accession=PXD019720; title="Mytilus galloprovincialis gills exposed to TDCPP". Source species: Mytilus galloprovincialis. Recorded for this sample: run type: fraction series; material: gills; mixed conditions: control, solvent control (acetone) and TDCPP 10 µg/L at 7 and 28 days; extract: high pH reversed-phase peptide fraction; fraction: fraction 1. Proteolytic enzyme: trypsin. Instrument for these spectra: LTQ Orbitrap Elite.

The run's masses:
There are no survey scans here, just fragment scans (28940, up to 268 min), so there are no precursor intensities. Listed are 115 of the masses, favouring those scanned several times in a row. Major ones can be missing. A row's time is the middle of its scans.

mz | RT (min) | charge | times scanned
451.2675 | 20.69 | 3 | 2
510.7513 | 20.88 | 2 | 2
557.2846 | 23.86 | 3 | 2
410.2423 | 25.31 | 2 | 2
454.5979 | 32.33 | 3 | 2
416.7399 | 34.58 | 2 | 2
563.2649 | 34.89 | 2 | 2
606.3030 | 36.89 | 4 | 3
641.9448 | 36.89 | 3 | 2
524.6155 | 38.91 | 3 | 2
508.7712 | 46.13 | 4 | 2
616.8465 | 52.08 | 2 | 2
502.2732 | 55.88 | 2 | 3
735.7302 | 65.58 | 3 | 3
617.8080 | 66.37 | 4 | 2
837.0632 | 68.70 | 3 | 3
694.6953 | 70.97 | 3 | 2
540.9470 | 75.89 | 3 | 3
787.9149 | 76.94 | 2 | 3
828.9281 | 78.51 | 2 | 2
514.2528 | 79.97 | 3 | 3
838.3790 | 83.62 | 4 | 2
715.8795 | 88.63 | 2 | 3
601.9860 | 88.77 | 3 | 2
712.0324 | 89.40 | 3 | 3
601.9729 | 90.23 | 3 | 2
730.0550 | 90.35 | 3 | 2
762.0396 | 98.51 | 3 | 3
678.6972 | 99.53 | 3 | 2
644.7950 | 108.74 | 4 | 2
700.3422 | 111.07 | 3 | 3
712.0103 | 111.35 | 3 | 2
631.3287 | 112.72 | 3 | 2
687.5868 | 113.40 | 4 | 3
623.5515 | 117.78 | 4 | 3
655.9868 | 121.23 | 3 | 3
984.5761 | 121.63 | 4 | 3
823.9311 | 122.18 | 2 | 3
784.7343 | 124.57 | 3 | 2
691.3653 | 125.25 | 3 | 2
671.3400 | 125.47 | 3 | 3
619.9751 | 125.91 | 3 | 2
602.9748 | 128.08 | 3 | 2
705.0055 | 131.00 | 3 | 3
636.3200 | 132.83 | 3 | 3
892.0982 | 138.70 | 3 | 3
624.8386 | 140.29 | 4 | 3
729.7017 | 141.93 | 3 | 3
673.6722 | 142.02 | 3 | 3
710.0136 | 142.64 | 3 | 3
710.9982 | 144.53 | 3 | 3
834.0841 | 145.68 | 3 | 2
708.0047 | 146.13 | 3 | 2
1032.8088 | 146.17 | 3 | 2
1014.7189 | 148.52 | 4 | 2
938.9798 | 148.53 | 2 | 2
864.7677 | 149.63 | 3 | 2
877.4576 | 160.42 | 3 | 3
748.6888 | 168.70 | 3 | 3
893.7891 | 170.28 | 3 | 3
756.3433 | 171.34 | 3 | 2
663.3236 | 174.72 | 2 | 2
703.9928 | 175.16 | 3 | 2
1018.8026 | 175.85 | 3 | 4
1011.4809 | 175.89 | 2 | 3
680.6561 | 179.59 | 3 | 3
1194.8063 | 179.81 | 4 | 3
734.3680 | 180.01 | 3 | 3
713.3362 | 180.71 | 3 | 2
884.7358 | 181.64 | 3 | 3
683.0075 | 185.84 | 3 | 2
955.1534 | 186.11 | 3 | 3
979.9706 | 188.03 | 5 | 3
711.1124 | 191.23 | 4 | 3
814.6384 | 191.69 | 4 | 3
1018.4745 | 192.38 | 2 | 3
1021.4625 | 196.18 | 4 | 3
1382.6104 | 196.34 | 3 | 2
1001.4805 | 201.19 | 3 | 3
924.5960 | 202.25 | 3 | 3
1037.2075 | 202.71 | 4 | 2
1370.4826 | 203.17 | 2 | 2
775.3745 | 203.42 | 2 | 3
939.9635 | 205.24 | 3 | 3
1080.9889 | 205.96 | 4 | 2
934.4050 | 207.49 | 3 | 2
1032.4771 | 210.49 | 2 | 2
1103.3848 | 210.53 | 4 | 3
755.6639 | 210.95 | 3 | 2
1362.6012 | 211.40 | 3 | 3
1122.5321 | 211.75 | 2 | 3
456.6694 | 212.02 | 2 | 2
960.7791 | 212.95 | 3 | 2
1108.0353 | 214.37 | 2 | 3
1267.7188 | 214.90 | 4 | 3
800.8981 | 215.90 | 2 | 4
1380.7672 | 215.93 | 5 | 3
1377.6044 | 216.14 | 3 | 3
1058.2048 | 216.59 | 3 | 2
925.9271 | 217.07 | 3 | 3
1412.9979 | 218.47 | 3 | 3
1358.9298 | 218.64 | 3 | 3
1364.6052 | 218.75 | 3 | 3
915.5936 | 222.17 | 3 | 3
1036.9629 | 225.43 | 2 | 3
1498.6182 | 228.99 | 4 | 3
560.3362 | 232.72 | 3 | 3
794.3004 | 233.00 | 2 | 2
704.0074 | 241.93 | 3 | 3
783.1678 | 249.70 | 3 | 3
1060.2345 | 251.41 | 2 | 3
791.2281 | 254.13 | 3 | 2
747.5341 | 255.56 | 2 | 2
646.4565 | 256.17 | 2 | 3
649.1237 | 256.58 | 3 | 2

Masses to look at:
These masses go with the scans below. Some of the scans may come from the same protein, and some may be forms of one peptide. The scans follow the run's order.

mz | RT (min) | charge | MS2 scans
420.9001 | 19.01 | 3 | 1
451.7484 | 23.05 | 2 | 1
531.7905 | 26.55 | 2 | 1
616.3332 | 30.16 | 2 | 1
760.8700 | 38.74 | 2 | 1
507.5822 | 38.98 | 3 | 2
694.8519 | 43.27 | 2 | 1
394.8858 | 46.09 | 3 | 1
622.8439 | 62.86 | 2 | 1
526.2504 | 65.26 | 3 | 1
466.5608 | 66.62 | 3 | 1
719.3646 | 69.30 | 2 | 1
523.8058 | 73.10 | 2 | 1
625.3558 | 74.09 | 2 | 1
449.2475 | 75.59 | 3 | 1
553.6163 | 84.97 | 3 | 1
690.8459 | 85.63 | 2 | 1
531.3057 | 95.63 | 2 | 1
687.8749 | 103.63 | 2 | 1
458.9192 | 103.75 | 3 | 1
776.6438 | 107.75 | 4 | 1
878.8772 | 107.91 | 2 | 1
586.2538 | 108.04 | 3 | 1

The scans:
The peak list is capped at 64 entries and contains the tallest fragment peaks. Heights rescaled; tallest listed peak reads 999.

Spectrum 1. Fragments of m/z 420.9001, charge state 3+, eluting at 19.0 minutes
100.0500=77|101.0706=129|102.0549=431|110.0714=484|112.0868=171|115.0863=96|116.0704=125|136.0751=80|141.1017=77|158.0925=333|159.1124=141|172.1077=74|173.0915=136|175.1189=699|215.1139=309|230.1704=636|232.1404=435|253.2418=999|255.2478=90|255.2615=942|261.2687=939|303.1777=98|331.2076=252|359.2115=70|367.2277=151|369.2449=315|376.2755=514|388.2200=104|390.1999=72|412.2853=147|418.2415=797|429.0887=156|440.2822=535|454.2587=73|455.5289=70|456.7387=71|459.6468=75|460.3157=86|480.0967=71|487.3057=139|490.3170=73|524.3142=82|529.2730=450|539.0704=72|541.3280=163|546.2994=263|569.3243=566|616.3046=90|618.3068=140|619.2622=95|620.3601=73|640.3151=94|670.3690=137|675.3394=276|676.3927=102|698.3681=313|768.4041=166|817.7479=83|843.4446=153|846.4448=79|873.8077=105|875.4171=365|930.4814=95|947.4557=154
First choice: [+229.1629]-RAEEQSVGR
Estimated confidence: 99%
From: protein-tyrosine-phosphatase (MGAL_10B073962, A0A8B6CTK1)
Annotated peaks:
418.24	y4
175.12	y1
230.17	intact tag
569.32	b3-NH3
440.28	b2-NH3
529.27	y5-NH3
232.14	y2
102.05	immonium E
875.42	y8
158.09	y1-NH3
698.37	b4-NH3
215.11	y2-NH3
675.34	y6
546.30	y5
331.21	y3
112.09	immonium R-NH3
843.44	b5
101.07	immonium Q
930.48	b6
456.74	b6-H2O^2

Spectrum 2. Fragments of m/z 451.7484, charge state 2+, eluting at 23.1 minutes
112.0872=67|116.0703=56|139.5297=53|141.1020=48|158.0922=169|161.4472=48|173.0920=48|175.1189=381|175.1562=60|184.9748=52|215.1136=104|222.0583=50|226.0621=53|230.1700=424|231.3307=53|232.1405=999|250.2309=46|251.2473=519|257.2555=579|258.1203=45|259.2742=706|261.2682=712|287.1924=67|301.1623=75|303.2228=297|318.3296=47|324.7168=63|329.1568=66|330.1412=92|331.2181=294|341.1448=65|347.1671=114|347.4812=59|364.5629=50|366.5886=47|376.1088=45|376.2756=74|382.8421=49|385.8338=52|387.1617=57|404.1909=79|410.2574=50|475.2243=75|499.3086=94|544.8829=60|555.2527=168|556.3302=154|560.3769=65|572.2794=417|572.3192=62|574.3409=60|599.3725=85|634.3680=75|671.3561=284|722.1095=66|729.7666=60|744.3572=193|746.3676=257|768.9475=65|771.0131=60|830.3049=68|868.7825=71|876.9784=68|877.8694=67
First choice: [+229.1629]-TPAGN[+0.9840]GR
Estimated confidence: 99%
From: Golgi apparatus protein 1 (MGAL_10B091160, A0A8B6HJY5)
Annotated peaks:
232.14	y2
230.17	intact tag
572.28	y6
175.12	y1
303.22	a1
331.22	b1
671.36	b5
158.09	y1-NH3
555.25	y6-NH3
556.33	b4
347.17	y3
215.11	y2-NH3
499.31	b3
330.14	y3-NH3
404.19	y4
475.22	y5
112.09	immonium R-NH3
329.16	y3-H2O
341.14	PAGN[+0.9840] internal
387.16	y4-NH3
410.26	b2-H2O

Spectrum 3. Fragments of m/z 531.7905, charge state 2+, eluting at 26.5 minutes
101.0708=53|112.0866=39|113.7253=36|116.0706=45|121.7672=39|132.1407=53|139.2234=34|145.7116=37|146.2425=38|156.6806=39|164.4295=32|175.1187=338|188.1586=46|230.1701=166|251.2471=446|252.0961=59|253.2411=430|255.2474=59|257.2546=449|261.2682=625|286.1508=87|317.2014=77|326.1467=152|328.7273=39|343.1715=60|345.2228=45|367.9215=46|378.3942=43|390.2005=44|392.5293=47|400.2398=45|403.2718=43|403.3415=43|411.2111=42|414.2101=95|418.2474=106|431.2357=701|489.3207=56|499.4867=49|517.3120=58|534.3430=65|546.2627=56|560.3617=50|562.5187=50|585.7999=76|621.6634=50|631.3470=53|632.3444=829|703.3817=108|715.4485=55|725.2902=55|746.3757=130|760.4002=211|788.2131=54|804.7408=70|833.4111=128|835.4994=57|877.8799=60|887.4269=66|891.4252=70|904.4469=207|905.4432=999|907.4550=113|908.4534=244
First choice: [+229.1629]-STVDAGQR
Estimated confidence: 99%
From: Spectrin alpha (MGAL_10B045158, A0A8B6D810)
Annotated peaks:
632.34	b4
431.24	y4
175.12	y1
760.40	b6
230.17	intact tag
746.38	y7
703.38	b5
418.25	b2
414.21	y4-NH3
286.15	y2-NH3
317.20	b1
343.17	y3-NH3
517.31	b3
546.26	y5
489.32	a3
101.07	immonium Q
400.24	b2-H2O
112.09	immonium R-NH3

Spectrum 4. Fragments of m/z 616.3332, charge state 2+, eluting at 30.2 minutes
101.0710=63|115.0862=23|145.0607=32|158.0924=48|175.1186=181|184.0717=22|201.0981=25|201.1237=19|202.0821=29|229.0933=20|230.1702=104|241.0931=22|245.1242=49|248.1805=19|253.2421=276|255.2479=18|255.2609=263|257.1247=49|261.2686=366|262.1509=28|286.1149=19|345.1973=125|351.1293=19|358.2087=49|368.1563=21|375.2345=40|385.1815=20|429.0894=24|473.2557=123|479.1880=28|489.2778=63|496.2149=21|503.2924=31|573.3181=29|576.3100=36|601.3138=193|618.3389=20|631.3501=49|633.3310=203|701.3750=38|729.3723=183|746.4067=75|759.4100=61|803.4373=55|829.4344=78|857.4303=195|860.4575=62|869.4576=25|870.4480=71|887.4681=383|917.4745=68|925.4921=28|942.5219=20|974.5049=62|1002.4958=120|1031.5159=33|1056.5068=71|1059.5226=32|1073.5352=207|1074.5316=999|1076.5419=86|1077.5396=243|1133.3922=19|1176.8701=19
First choice: [+229.1629]-DQQQQLSR
Estimated confidence: 99%
From: a variant or close relative of Golgi apparatus protein 1 (MGAL_10B091160, A0A8B6HJY5)
Annotated peaks:
887.47	y7
857.43	b5
601.31	b3
729.37	b4
175.12	y1
345.20	b1
473.26	b2
230.17	intact tag
829.43	a5
870.45	y7-NH3
101.07	immonium Q
759.41	y6
245.12	y2-NH3
631.35	y5
358.21	y3-NH3
158.09	y1-NH3
375.23	y3
701.38	a4
503.29	y4
573.32	a3
262.15	y2
869.46	y7-H2O
385.18	QQQ internal

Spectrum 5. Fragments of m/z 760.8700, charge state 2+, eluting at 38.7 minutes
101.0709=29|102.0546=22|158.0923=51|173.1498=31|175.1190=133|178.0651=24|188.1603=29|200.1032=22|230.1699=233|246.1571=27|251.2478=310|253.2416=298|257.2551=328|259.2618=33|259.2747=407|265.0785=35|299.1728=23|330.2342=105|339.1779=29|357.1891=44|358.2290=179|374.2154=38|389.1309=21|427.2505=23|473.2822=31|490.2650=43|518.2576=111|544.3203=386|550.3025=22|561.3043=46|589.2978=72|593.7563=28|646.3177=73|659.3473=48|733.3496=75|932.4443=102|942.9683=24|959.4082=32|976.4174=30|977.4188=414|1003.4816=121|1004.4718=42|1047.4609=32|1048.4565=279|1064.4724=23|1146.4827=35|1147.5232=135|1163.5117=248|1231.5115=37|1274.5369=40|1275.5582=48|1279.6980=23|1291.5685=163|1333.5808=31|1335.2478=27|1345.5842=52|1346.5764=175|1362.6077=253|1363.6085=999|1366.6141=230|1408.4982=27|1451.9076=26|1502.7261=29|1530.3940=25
First choice: [+229.1629]-QC[+57.0215]AGSEDAVQAR
Estimated confidence: 99%
From: Spectrin alpha (MGAL_10B045158, A0A8B6D810)
Annotated peaks:
977.42	b7
544.32	y5
1048.46	b8
1163.51	y11
230.17	intact tag
358.23	b1
1147.52	b9
175.12	y1
1003.48	y10
518.26	b2
330.23	a1
932.44	y9
733.35	b5
646.32	b4
589.30	b3
158.09	y1-NH3
659.35	y6
561.30	a3
357.19	y3-NH3
490.27	a2
374.22	y3
1146.48	y11-NH3
959.41	b7-H2O
473.28	y4
101.07	immonium Q
246.16	y2
299.17	AVQ internal
200.10	QA internal
102.05	immonium E
389.13	GSED internal

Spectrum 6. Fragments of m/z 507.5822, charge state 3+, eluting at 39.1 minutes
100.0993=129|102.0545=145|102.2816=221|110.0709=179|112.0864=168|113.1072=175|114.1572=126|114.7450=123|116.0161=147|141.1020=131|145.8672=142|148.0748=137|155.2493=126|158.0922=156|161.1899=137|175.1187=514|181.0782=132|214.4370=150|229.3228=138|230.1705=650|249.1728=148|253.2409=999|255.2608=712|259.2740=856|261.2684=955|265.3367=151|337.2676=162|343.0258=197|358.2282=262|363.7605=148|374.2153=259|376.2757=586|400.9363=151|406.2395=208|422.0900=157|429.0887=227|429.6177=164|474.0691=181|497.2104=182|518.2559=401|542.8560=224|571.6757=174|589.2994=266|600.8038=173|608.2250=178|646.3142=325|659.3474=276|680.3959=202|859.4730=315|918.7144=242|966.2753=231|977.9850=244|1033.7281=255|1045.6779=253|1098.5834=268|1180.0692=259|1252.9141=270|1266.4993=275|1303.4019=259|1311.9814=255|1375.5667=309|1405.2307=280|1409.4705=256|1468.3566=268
Same neutral mass as scan 5, at another charge and at about the same time. Recurring here: that scan's b1, b2, b3, b4, y1, y3 and y6.
First choice: [+229.1629]-QC[+57.0215]AGSEDAVQAR
Estimated confidence: 90%
From: Spectrin alpha (MGAL_10B045158, A0A8B6D810)
Annotated peaks:
230.17	intact tag
175.12	y1
518.26	b2
646.31	b4
659.35	y6
589.30	b3
358.23	b1
374.22	y3
112.09	immonium R-NH3
158.09	y1-NH3
102.05	immonium E

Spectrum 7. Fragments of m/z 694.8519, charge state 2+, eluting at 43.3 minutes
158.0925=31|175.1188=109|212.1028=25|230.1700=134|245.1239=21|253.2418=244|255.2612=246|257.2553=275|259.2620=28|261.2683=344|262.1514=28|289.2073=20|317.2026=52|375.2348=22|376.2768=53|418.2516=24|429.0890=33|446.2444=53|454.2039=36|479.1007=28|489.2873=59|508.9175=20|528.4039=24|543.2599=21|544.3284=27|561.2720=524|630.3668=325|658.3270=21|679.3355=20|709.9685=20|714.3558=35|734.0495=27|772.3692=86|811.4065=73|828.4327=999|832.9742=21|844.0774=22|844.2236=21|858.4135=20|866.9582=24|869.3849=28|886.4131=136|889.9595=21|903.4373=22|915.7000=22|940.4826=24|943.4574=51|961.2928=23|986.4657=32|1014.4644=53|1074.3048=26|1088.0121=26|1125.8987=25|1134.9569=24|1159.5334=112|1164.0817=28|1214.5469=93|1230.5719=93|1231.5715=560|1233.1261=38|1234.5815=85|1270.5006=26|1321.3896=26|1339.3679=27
First choice: [+229.1629]-SEDPNNQLSR
Estimated confidence: 99%
From: Golgi apparatus protein 1 (MGAL_10B091160, A0A8B6HJY5)
Annotated peaks:
828.43	y7
561.27	b3
886.41	b6
230.17	intact tag
175.12	y1
772.37	b5
811.41	y7-NH3
446.24	b2
1014.46	b7
317.20	b1
943.46	y8
454.20	PNNQ internal
714.36	y6-NH3
158.09	y1-NH3
262.15	y2
869.38	b6-NH3
212.10	PN internal
418.25	a2
375.23	y3
245.12	y2-NH3
658.33	b4
543.26	b3-H2O
289.21	a1
858.41	a6

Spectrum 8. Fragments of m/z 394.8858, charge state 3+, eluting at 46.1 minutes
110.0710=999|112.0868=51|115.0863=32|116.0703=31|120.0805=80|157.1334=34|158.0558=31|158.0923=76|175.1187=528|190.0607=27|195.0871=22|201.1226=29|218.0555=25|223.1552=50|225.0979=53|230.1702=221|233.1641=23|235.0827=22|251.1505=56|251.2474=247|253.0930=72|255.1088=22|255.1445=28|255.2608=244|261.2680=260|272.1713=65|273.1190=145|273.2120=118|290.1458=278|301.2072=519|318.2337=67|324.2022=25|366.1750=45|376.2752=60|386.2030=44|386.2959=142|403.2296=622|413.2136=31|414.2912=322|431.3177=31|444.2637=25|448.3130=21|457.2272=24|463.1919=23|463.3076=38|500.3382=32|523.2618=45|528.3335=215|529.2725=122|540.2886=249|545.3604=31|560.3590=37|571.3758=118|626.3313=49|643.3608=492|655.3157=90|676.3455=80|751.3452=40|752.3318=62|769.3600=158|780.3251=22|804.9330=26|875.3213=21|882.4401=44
First choice: [+229.1629]-AINDHLDR
Estimated confidence: 99%
From: B box-type domain-containing protein (MGAL_10B085314, A0A8B6GPE8)
Annotated peaks:
110.07	immonium H
403.23	y3
175.12	y1
301.21	b1
643.36	b4
414.29	b2
290.15	y2
540.29	y4
230.17	intact tag
528.33	b3
769.36	y6
273.12	y2-NH3
386.30	a2
273.21	a1
655.32	y5
158.09	y1-NH3
253.09	DH internal
752.33	y6-NH3
251.15	HL internal
225.10	DH-CO internal
112.09	immonium R-NH3
223.16	HL-CO internal
626.33	b4-NH3
523.26	y4-NH3
366.18	DHL internal
882.44	y7
386.20	y3-NH3
751.35	y6-H2O
500.34	a3

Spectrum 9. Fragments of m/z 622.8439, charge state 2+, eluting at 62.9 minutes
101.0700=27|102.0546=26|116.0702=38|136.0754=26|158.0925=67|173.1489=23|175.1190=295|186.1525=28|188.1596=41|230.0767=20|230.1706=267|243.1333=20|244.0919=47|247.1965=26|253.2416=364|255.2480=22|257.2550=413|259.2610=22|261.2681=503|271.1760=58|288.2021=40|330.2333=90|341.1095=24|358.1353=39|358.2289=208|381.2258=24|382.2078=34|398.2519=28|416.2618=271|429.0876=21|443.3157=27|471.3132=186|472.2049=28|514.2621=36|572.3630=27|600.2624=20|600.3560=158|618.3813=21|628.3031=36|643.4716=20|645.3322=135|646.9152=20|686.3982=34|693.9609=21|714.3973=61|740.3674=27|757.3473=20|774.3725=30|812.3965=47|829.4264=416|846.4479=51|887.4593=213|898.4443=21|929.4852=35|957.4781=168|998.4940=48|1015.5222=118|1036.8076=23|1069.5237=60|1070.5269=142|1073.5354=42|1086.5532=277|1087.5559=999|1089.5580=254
First choice: [+229.1629]-QLENDQLR
Estimated confidence: 99%
From: Spectrin alpha (MGAL_10B045158, A0A8B6D810)
Annotated peaks:
829.43	b5
175.12	y1
416.26	y3
230.17	intact tag
887.46	y7
358.23	b1
471.31	b2
957.48	b6
600.36	b3
645.33	y5
330.23	a1
158.09	y1-NH3
714.40	b4
271.18	y2-NH3
812.40	b5-NH3
288.20	y2
358.14	NDQ internal
514.26	y4-NH3
628.30	y5-NH3
929.49	a6
774.37	y6
472.20	LEND internal
398.25	y3-H2O
572.36	a3
101.07	immonium Q
443.32	a2
102.05	immonium E
757.35	y6-NH3

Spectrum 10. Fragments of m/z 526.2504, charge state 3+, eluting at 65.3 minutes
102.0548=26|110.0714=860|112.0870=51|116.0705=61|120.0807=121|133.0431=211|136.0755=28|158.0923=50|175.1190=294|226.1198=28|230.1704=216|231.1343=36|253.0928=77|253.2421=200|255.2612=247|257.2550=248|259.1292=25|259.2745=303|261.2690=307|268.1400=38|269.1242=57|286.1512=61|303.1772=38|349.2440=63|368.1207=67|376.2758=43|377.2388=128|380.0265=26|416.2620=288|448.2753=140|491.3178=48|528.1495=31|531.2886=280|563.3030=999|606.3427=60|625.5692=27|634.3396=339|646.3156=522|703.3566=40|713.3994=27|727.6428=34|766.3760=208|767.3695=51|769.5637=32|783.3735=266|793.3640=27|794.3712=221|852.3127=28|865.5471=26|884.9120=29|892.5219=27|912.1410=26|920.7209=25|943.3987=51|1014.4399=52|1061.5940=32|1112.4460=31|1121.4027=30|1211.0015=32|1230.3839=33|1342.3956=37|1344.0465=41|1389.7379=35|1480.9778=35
First choice: [+229.1629]-FADAC[+57.0215]HDDIQR
Estimated confidence: 99%
From: Golgi apparatus protein 1 (MGAL_10B091160, A0A8B6HJY5)
Annotated peaks:
563.30	b3
110.07	immonium H
646.32	y5
634.34	b4
175.12	y1
416.26	y3
531.29	y4
783.37	y6
794.37	b5
230.17	intact tag
133.04	immonium C(cam)
766.38	a5
448.28	b2
377.24	b1
120.08	immonium F
253.09	HD internal
368.12	HDD internal
349.24	a1
286.15	y2-NH3
606.34	a4
1014.44	y8
943.40	y7
112.09	immonium R-NH3
158.09	y1-NH3
303.18	y2
528.15	C[+57.0215]HDD internal
1112.45	y9-NH3

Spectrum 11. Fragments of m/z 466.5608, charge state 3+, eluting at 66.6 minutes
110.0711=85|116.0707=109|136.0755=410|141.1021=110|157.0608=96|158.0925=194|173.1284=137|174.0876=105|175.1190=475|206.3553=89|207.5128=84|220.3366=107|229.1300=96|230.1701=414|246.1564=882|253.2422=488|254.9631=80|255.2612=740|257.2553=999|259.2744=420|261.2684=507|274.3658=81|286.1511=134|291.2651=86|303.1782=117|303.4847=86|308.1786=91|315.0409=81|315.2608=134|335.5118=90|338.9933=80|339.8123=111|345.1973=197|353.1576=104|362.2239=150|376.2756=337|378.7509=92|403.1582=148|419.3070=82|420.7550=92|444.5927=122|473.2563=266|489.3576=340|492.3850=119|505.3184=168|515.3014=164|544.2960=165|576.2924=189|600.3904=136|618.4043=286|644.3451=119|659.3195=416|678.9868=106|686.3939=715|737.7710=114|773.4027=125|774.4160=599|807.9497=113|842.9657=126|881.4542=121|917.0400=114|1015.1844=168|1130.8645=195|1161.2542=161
First choice: [+229.1629]-DQADYC[+57.0215]IQR
Estimated confidence: 99%
From: Spectrin alpha (MGAL_10B045158, A0A8B6D810)
Annotated peaks:
175.12	y1
659.32	b4
230.17	intact tag
136.08	immonium Y
473.26	b2
345.20	b1
158.09	y1-NH3
576.29	y4
544.30	b3
286.15	y2-NH3
303.18	y2

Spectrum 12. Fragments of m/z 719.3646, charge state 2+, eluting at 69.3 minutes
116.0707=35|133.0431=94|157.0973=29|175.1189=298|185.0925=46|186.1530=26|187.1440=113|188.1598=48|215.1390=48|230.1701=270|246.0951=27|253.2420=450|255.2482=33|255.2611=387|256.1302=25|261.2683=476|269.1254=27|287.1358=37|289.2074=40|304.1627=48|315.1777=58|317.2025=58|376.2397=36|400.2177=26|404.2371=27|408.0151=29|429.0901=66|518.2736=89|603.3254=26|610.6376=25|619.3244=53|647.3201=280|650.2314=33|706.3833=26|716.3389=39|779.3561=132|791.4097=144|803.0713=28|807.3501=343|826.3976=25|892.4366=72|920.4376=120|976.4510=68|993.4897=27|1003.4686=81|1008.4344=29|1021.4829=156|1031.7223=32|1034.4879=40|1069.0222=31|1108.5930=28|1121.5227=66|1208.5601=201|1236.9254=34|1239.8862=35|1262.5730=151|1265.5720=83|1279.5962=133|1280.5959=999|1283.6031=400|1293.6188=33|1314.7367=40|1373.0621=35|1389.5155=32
First choice: [+229.1629]-SSNEC[+57.0215]ITIER
Estimated confidence: 99%
From: B box-type domain-containing protein (MGAL_10B085314, A0A8B6GPE8)
Annotated peaks:
807.35	b5
175.12	y1
647.32	b4
230.17	intact tag
1021.48	b7
791.41	y6
779.36	a5
920.44	b6
133.04	immonium C(cam)
518.27	b3
1003.47	b7-H2O
892.44	a6
1121.52	y9
317.20	b1
619.32	a4
304.16	y2
1034.49	y8
289.21	a1
287.14	y2-NH3
376.24	a2
993.49	a7
404.24	b2
400.22	y3-NH3

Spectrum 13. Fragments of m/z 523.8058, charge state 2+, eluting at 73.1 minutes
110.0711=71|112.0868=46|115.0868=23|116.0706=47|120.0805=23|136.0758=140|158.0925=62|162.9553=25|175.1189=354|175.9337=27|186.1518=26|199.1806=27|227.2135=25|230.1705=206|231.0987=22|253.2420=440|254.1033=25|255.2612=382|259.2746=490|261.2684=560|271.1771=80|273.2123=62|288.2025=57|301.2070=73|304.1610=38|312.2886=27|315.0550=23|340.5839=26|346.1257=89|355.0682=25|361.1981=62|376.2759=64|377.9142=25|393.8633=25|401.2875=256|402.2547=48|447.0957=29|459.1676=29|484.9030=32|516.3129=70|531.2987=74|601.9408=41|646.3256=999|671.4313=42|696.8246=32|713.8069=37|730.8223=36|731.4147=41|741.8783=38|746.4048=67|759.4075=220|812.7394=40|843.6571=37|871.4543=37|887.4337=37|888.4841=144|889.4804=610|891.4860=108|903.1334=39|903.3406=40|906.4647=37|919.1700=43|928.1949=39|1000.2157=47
First choice: [+229.1629]-ATEDIIR
Estimated confidence: 99%
From: Luciferin 4-monooxygenase (MGAL_10B089399, A0A8B6FHM2)
Annotated peaks:
646.33	b4
175.12	y1
401.29	y3
759.41	b5
230.17	intact tag
346.13	TED internal
271.18	y2-NH3
531.30	b3
301.21	b1
516.31	y4
746.40	y6
273.21	a1
158.09	y1-NH3
288.20	y2
402.25	b2
112.09	immonium R-NH3
731.41	a5

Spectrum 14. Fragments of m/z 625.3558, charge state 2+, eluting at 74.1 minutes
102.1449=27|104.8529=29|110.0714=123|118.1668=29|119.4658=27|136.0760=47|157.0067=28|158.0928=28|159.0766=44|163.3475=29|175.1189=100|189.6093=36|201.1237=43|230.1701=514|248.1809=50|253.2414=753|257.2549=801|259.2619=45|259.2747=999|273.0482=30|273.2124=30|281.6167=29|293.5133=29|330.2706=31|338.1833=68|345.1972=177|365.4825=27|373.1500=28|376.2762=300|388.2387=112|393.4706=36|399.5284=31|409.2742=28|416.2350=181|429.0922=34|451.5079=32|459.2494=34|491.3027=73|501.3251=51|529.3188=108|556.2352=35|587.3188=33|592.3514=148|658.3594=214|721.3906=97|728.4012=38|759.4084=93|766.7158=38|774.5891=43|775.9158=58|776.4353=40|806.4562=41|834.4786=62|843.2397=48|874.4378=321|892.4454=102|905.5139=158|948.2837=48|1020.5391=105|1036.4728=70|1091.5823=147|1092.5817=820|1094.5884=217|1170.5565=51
First choice: [+229.1629]-DALETDK[+229.1629]
Estimated confidence: 99%
From: Luciferin 4-monooxygenase (MGAL_10B089399, A0A8B6FHM2)
Annotated peaks:
230.17	intact tag
874.44	b6
376.28	y1
658.36	b4
416.24	b2
345.20	b1
905.51	y6
592.35	y3
388.24	a2
529.32	b3
721.39	y4
759.41	b5
491.30	y2
834.48	y5
501.33	a3

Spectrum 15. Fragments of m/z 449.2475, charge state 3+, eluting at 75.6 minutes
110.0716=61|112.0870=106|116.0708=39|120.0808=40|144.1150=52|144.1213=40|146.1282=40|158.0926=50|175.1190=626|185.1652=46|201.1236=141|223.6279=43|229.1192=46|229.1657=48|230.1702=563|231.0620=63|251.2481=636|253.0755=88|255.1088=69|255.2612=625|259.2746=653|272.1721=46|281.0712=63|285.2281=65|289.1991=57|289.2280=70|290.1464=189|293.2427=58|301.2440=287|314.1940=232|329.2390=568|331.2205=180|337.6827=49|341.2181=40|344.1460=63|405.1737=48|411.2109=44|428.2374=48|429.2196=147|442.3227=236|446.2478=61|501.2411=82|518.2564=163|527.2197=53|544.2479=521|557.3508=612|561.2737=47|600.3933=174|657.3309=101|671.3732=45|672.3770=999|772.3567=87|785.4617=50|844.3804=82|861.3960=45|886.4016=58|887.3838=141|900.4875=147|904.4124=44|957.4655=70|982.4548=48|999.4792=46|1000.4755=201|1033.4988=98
First choice: [+229.1629]-VIDDIDDRR
Estimated confidence: 99%
From: B box-type domain-containing protein (MGAL_10B085314, A0A8B6GPE8)
Annotated peaks:
672.38	b4
175.12	y1
557.35	b3
329.24	b1
230.17	intact tag
544.25	y4-NH3
301.24	a1
442.32	b2
314.19	y2-NH3
1000.48	y8-NH3
331.22	y2
429.22	y3-NH3
900.49	b6
887.38	y7-NH3
201.12	ID-CO internal
112.09	immonium R-NH3
657.33	y5-NH3
772.36	y6-NH3
344.15	IDD internal
231.06	DD internal
446.25	y3
886.40	y7-H2O
785.46	b5
158.09	y1-NH3
337.68	y5^2
428.24	y3-H2O
561.27	y4
229.12	ID internal
999.48	y8-H2O
904.41	y7
223.63	y3^2

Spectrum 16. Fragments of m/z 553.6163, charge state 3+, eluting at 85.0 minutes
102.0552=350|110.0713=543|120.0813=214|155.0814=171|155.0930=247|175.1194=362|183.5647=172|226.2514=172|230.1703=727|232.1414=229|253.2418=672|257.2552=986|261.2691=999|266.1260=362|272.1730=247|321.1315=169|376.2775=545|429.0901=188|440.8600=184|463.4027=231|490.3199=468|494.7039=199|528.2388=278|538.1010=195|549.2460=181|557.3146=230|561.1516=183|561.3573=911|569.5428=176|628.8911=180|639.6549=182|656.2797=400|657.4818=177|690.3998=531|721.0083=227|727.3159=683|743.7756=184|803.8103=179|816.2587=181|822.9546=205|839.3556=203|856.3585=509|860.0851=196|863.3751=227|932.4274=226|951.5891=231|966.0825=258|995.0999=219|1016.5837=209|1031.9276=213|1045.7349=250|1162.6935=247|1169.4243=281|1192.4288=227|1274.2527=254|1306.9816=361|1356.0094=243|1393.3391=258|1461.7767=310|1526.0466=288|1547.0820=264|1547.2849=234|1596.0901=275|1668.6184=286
First choice: HQNFEAELEANK[+229.1629]
Estimated confidence: 99%
From: Spectrin alpha (MGAL_10B045158, A0A8B6D810)
Annotated peaks:
561.36	y3
230.17	intact tag
727.32	b6
376.28	y1
110.07	immonium H
690.40	y4
856.36	b7
490.32	y2
656.28	b5
266.13	b2
102.06	immonium E
120.08	immonium F

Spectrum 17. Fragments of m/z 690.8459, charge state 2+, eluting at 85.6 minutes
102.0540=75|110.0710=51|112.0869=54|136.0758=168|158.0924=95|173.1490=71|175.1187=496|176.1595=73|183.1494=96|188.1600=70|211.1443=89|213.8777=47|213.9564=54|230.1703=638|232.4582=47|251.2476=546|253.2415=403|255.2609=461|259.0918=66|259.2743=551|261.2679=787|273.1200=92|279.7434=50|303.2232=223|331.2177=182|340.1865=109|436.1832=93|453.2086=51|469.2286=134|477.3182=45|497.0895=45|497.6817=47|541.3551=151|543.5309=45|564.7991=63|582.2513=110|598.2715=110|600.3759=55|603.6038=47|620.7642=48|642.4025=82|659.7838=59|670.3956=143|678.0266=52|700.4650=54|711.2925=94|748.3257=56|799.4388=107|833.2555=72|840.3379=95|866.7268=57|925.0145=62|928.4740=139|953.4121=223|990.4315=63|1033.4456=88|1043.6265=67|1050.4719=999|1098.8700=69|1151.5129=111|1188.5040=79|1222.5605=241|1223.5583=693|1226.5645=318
First choice: [+229.1629]-TPLEEEYDR
Estimated confidence: 99%
From: Uncharacterized protein (MGAL_10B043929, A0A8B6GYH4)
Annotated peaks:
1050.47	y8
230.17	intact tag
175.12	y1
303.22	a1
953.41	y7
331.22	b1
136.08	immonium Y
541.36	b3
670.40	b4
928.47	b6
469.23	PLEE internal
582.25	y4
598.27	PLEEE internal
340.19	PLE internal
799.44	b5
840.34	y6
158.09	y1-NH3
711.29	y5
436.18	y3-NH3
273.12	y2-NH3
1033.45	y8-NH3
642.40	a4
102.05	immonium E
112.09	immonium R-NH3
453.21	y3

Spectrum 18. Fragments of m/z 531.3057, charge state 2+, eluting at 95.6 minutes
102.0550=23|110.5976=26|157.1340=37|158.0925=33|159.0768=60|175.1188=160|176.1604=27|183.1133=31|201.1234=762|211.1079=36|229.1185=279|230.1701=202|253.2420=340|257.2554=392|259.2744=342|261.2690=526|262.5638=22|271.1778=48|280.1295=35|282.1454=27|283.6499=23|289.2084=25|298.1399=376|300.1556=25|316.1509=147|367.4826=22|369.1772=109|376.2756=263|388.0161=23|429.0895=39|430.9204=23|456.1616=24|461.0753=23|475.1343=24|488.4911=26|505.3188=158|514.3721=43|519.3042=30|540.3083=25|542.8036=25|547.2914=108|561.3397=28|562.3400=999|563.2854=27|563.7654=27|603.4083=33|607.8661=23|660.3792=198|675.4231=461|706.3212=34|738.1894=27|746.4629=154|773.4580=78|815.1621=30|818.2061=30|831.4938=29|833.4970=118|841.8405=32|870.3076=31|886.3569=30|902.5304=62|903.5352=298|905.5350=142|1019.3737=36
First choice: DLSALGEK[+229.1629]
Estimated confidence: 99%
From: Spectrin alpha (MGAL_10B045158, A0A8B6D810)
Annotated peaks:
562.34	y3
201.12	a2
675.42	y4
298.14	b3-H2O
229.12	b2
376.28	y1
230.17	intact tag
505.32	y2
746.46	y5
316.15	b3
833.50	y6
369.18	b4-H2O
159.08	SA internal
211.11	b2-H2O
282.15	LGE-H2O internal
300.16	LGE internal
102.06	immonium E

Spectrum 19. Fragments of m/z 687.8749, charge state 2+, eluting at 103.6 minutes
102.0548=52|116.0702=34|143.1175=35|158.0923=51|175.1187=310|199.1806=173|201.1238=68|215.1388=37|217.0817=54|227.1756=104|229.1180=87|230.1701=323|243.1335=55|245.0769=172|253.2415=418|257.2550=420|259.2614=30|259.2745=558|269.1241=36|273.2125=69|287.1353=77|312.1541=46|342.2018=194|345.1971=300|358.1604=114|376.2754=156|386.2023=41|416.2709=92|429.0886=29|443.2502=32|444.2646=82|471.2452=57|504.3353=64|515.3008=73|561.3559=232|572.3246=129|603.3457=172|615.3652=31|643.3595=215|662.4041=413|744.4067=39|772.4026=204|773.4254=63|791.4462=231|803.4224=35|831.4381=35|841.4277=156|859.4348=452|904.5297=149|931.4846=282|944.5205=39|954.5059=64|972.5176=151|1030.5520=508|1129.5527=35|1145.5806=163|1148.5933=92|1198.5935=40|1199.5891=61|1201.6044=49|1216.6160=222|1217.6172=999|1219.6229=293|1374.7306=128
First choice: [+229.1629]-DVAGAESLVER
Estimated confidence: 99%
From: Spectrin alpha (MGAL_10B045158, A0A8B6D810)
Annotated peaks:
1030.55	y10
859.43	b7
230.17	intact tag
175.12	y1
345.20	b1
931.48	y9
643.36	b5
772.40	b6
342.20	LVE internal
603.35	y5
841.43	b7-H2O
972.52	b8
572.32	b4
416.27	a2
444.26	b2
287.14	y2-NH3
515.30	b3
954.51	b8-H2O
102.05	immonium E
158.09	y1-NH3
386.20	y3-NH3
944.52	a8
744.41	a6
803.42	y7
831.44	a7
615.37	a5

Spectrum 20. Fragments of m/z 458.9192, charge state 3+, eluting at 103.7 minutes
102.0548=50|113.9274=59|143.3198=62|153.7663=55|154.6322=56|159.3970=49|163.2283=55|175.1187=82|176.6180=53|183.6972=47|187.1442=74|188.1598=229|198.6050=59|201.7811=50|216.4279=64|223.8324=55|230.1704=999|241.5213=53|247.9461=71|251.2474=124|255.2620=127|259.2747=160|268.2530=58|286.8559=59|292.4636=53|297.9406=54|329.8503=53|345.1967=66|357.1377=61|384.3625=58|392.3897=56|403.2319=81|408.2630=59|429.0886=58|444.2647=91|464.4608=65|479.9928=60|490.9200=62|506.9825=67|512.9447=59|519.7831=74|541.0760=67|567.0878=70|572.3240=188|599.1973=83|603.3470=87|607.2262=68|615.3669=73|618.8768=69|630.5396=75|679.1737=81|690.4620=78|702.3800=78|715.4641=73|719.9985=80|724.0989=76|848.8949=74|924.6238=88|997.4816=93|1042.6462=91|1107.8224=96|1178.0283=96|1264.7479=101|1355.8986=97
The same neutral mass as scan 19, at another charge and at about the same time. Recurring here: that scan's b1, b2, b4, y1 and y5.
First choice: [+229.1629]-DVAGAESLVER
Estimated confidence: 90%
From: Spectrin alpha (MGAL_10B045158, A0A8B6D810)
Annotated peaks:
230.17	intact tag
572.32	b4
444.26	b2
603.35	y5
175.12	y1
403.23	y3
345.20	b1
102.05	immonium E

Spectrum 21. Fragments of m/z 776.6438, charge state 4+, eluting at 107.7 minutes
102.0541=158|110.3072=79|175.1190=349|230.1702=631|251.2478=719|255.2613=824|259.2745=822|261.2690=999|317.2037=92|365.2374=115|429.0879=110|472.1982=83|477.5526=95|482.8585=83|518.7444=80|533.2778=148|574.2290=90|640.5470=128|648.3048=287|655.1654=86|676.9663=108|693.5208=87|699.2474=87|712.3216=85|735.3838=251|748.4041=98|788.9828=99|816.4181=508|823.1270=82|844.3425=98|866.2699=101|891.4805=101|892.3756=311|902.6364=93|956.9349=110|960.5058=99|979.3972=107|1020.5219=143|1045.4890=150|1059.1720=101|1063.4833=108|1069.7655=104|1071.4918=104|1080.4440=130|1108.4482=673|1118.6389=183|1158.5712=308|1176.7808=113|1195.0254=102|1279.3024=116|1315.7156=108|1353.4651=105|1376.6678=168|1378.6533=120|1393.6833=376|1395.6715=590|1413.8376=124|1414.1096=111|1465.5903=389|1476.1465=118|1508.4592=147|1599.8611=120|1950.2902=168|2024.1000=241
First choice: [+229.1629]-STDDEDSELEDYK[+229.1629]ITEDQK[+229.1629]R
Estimated confidence: 90%
From: Coiled-coil domain-containing protein 181 (MGAL_10B032529, A0A8B6CN81)
Annotated peaks:
1108.45	b8
230.17	intact tag
175.12	y1
892.38	b6
648.30	b4
1118.64	y7
102.05	immonium E
533.28	b3
317.20	b1

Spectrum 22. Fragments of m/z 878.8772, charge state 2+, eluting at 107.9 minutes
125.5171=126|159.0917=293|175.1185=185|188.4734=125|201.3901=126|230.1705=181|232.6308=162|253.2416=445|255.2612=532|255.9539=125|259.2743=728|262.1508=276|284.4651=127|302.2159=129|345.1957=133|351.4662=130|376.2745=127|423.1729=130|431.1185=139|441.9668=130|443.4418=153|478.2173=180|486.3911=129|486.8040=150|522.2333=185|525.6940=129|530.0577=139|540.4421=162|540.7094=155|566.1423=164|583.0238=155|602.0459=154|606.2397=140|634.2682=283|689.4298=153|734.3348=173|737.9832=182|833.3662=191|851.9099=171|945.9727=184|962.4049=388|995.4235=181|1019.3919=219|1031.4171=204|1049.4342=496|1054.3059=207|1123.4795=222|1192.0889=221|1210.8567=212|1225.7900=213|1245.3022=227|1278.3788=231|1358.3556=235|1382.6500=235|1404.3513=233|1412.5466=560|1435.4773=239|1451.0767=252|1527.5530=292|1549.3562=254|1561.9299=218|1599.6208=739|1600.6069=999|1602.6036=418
First choice: [+229.1629]-DC[+57.0215]EQAESWMESR
Estimated confidence: 99%
From: Spectrin alpha (MGAL_10B045158, A0A8B6D810)
Annotated peaks:
1412.55	y11
1049.43	b7
962.40	b6
159.09	immonium W
634.27	b3
262.15	y2
1123.48	y9
1031.42	b7-H2O
833.37	b5
175.12	y1
522.23	y4
230.17	intact tag
995.42	y8
345.20	b1

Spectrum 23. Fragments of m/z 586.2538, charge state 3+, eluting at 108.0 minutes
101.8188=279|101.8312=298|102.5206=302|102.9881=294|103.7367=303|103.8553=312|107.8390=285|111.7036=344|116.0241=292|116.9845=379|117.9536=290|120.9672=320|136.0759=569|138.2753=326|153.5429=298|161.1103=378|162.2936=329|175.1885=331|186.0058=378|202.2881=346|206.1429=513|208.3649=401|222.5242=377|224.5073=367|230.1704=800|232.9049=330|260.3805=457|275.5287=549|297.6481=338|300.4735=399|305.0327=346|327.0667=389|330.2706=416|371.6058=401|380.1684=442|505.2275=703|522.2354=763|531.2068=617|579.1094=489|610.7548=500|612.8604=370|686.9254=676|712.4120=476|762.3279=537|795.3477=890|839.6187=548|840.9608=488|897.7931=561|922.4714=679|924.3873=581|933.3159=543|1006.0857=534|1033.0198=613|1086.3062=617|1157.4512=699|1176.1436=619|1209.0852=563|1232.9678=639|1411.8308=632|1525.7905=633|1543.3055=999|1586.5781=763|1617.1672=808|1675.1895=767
First choice: [+229.1629]-DC[+57.0215]EQAESWMESR
Estimated confidence: 90%
From: Spectrin alpha (MGAL_10B045158, A0A8B6D810)
Annotated peaks:
795.35	y6
230.17	intact tag
522.24	y4
505.23	b2
924.39	y7
762.33	b4

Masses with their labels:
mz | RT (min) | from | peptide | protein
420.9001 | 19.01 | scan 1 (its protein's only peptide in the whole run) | [+229.1629]-RAEEQSVGR | protein-tyrosine-phosphatase (A0A8B6CTK1) (rests on one peptide)
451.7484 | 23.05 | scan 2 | [+229.1629]-TPAGN[+0.9840]GR | Golgi apparatus protein 1 (A0A8B6HJY5)
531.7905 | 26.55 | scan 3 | [+229.1629]-STVDAGQR | Spectrin alpha (A0A8B6D810)
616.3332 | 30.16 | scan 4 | [+229.1629]-DQQQQLSR | a variant or close relative of Golgi apparatus protein 1 (A0A8B6HJY5)
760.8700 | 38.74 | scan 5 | [+229.1629]-QC[+57.0215]AGSEDAVQAR | Spectrin alpha (A0A8B6D810)
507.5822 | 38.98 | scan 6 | [+229.1629]-QC[+57.0215]AGSEDAVQAR | Spectrin alpha (A0A8B6D810)
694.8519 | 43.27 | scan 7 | [+229.1629]-SEDPNNQLSR | Golgi apparatus protein 1 (A0A8B6HJY5)
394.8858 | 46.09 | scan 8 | [+229.1629]-AINDHLDR | B box-type domain-containing protein (A0A8B6GPE8)
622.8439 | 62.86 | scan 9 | [+229.1629]-QLENDQLR | Spectrin alpha (A0A8B6D810)
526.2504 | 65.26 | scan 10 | [+229.1629]-FADAC[+57.0215]HDDIQR | Golgi apparatus protein 1 (A0A8B6HJY5)
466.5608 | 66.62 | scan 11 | [+229.1629]-DQADYC[+57.0215]IQR | Spectrin alpha (A0A8B6D810)
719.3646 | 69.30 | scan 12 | [+229.1629]-SSNEC[+57.0215]ITIER | B box-type domain-containing protein (A0A8B6GPE8)
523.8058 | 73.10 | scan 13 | [+229.1629]-ATEDIIR | Luciferin 4-monooxygenase (A0A8B6FHM2)
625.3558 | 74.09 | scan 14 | [+229.1629]-DALETDK[+229.1629] | Luciferin 4-monooxygenase (A0A8B6FHM2)
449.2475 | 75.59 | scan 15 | [+229.1629]-VIDDIDDRR | B box-type domain-containing protein (A0A8B6GPE8)
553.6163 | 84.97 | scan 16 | HQNFEAELEANK[+229.1629] | Spectrin alpha (A0A8B6D810)
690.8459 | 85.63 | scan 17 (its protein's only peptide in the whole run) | [+229.1629]-TPLEEEYDR | Uncharacterized protein (A0A8B6GYH4) (rests on one peptide)
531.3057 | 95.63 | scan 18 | DLSALGEK[+229.1629] | Spectrin alpha (A0A8B6D810)
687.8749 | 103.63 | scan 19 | [+229.1629]-DVAGAESLVER | Spectrin alpha (A0A8B6D810)
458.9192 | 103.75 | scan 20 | [+229.1629]-DVAGAESLVER | Spectrin alpha (A0A8B6D810)
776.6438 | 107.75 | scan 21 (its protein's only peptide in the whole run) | [+229.1629]-STDDEDSELEDYK[+229.1629]ITEDQK[+229.1629]R | Coiled-coil domain-containing protein 181 (A0A8B6CN81) (rests on one peptide)
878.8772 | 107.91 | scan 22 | [+229.1629]-DC[+57.0215]EQAESWMESR | Spectrin alpha (A0A8B6D810)
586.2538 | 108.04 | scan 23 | [+229.1629]-DC[+57.0215]EQAESWMESR | Spectrin alpha (A0A8B6D810)

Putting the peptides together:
- Scans 2, 4, 7 and 10: 4 peptides of Golgi apparatus protein 1 (MGAL_10B091160, A0A8B6HJY5) or of its close relatives.
- Scans 3, 5, 6, 9, 11, 16, 18, 19, 20, 22 and 23: 8 peptides of Spectrin alpha (MGAL_10B045158, A0A8B6D810). These scans cover residues 395-405, 422-429, 617-628, 1240-1247, 1412-1423, 1578-1589, 2157-2164 and 2387-2395 of its 2423 residues.
- Scans 8, 12 and 15: 3 peptides of B box-type domain-containing protein (MGAL_10B085314, A0A8B6GPE8). These scans cover residues 119-128, 168-175 and 198-206 of its 315 residues.
- Scans 13 and 14: 2 peptides of Luciferin 4-monooxygenase (MGAL_10B089399, A0A8B6FHM2). These scans cover residues 183-189 and 445-451 of its 579 residues.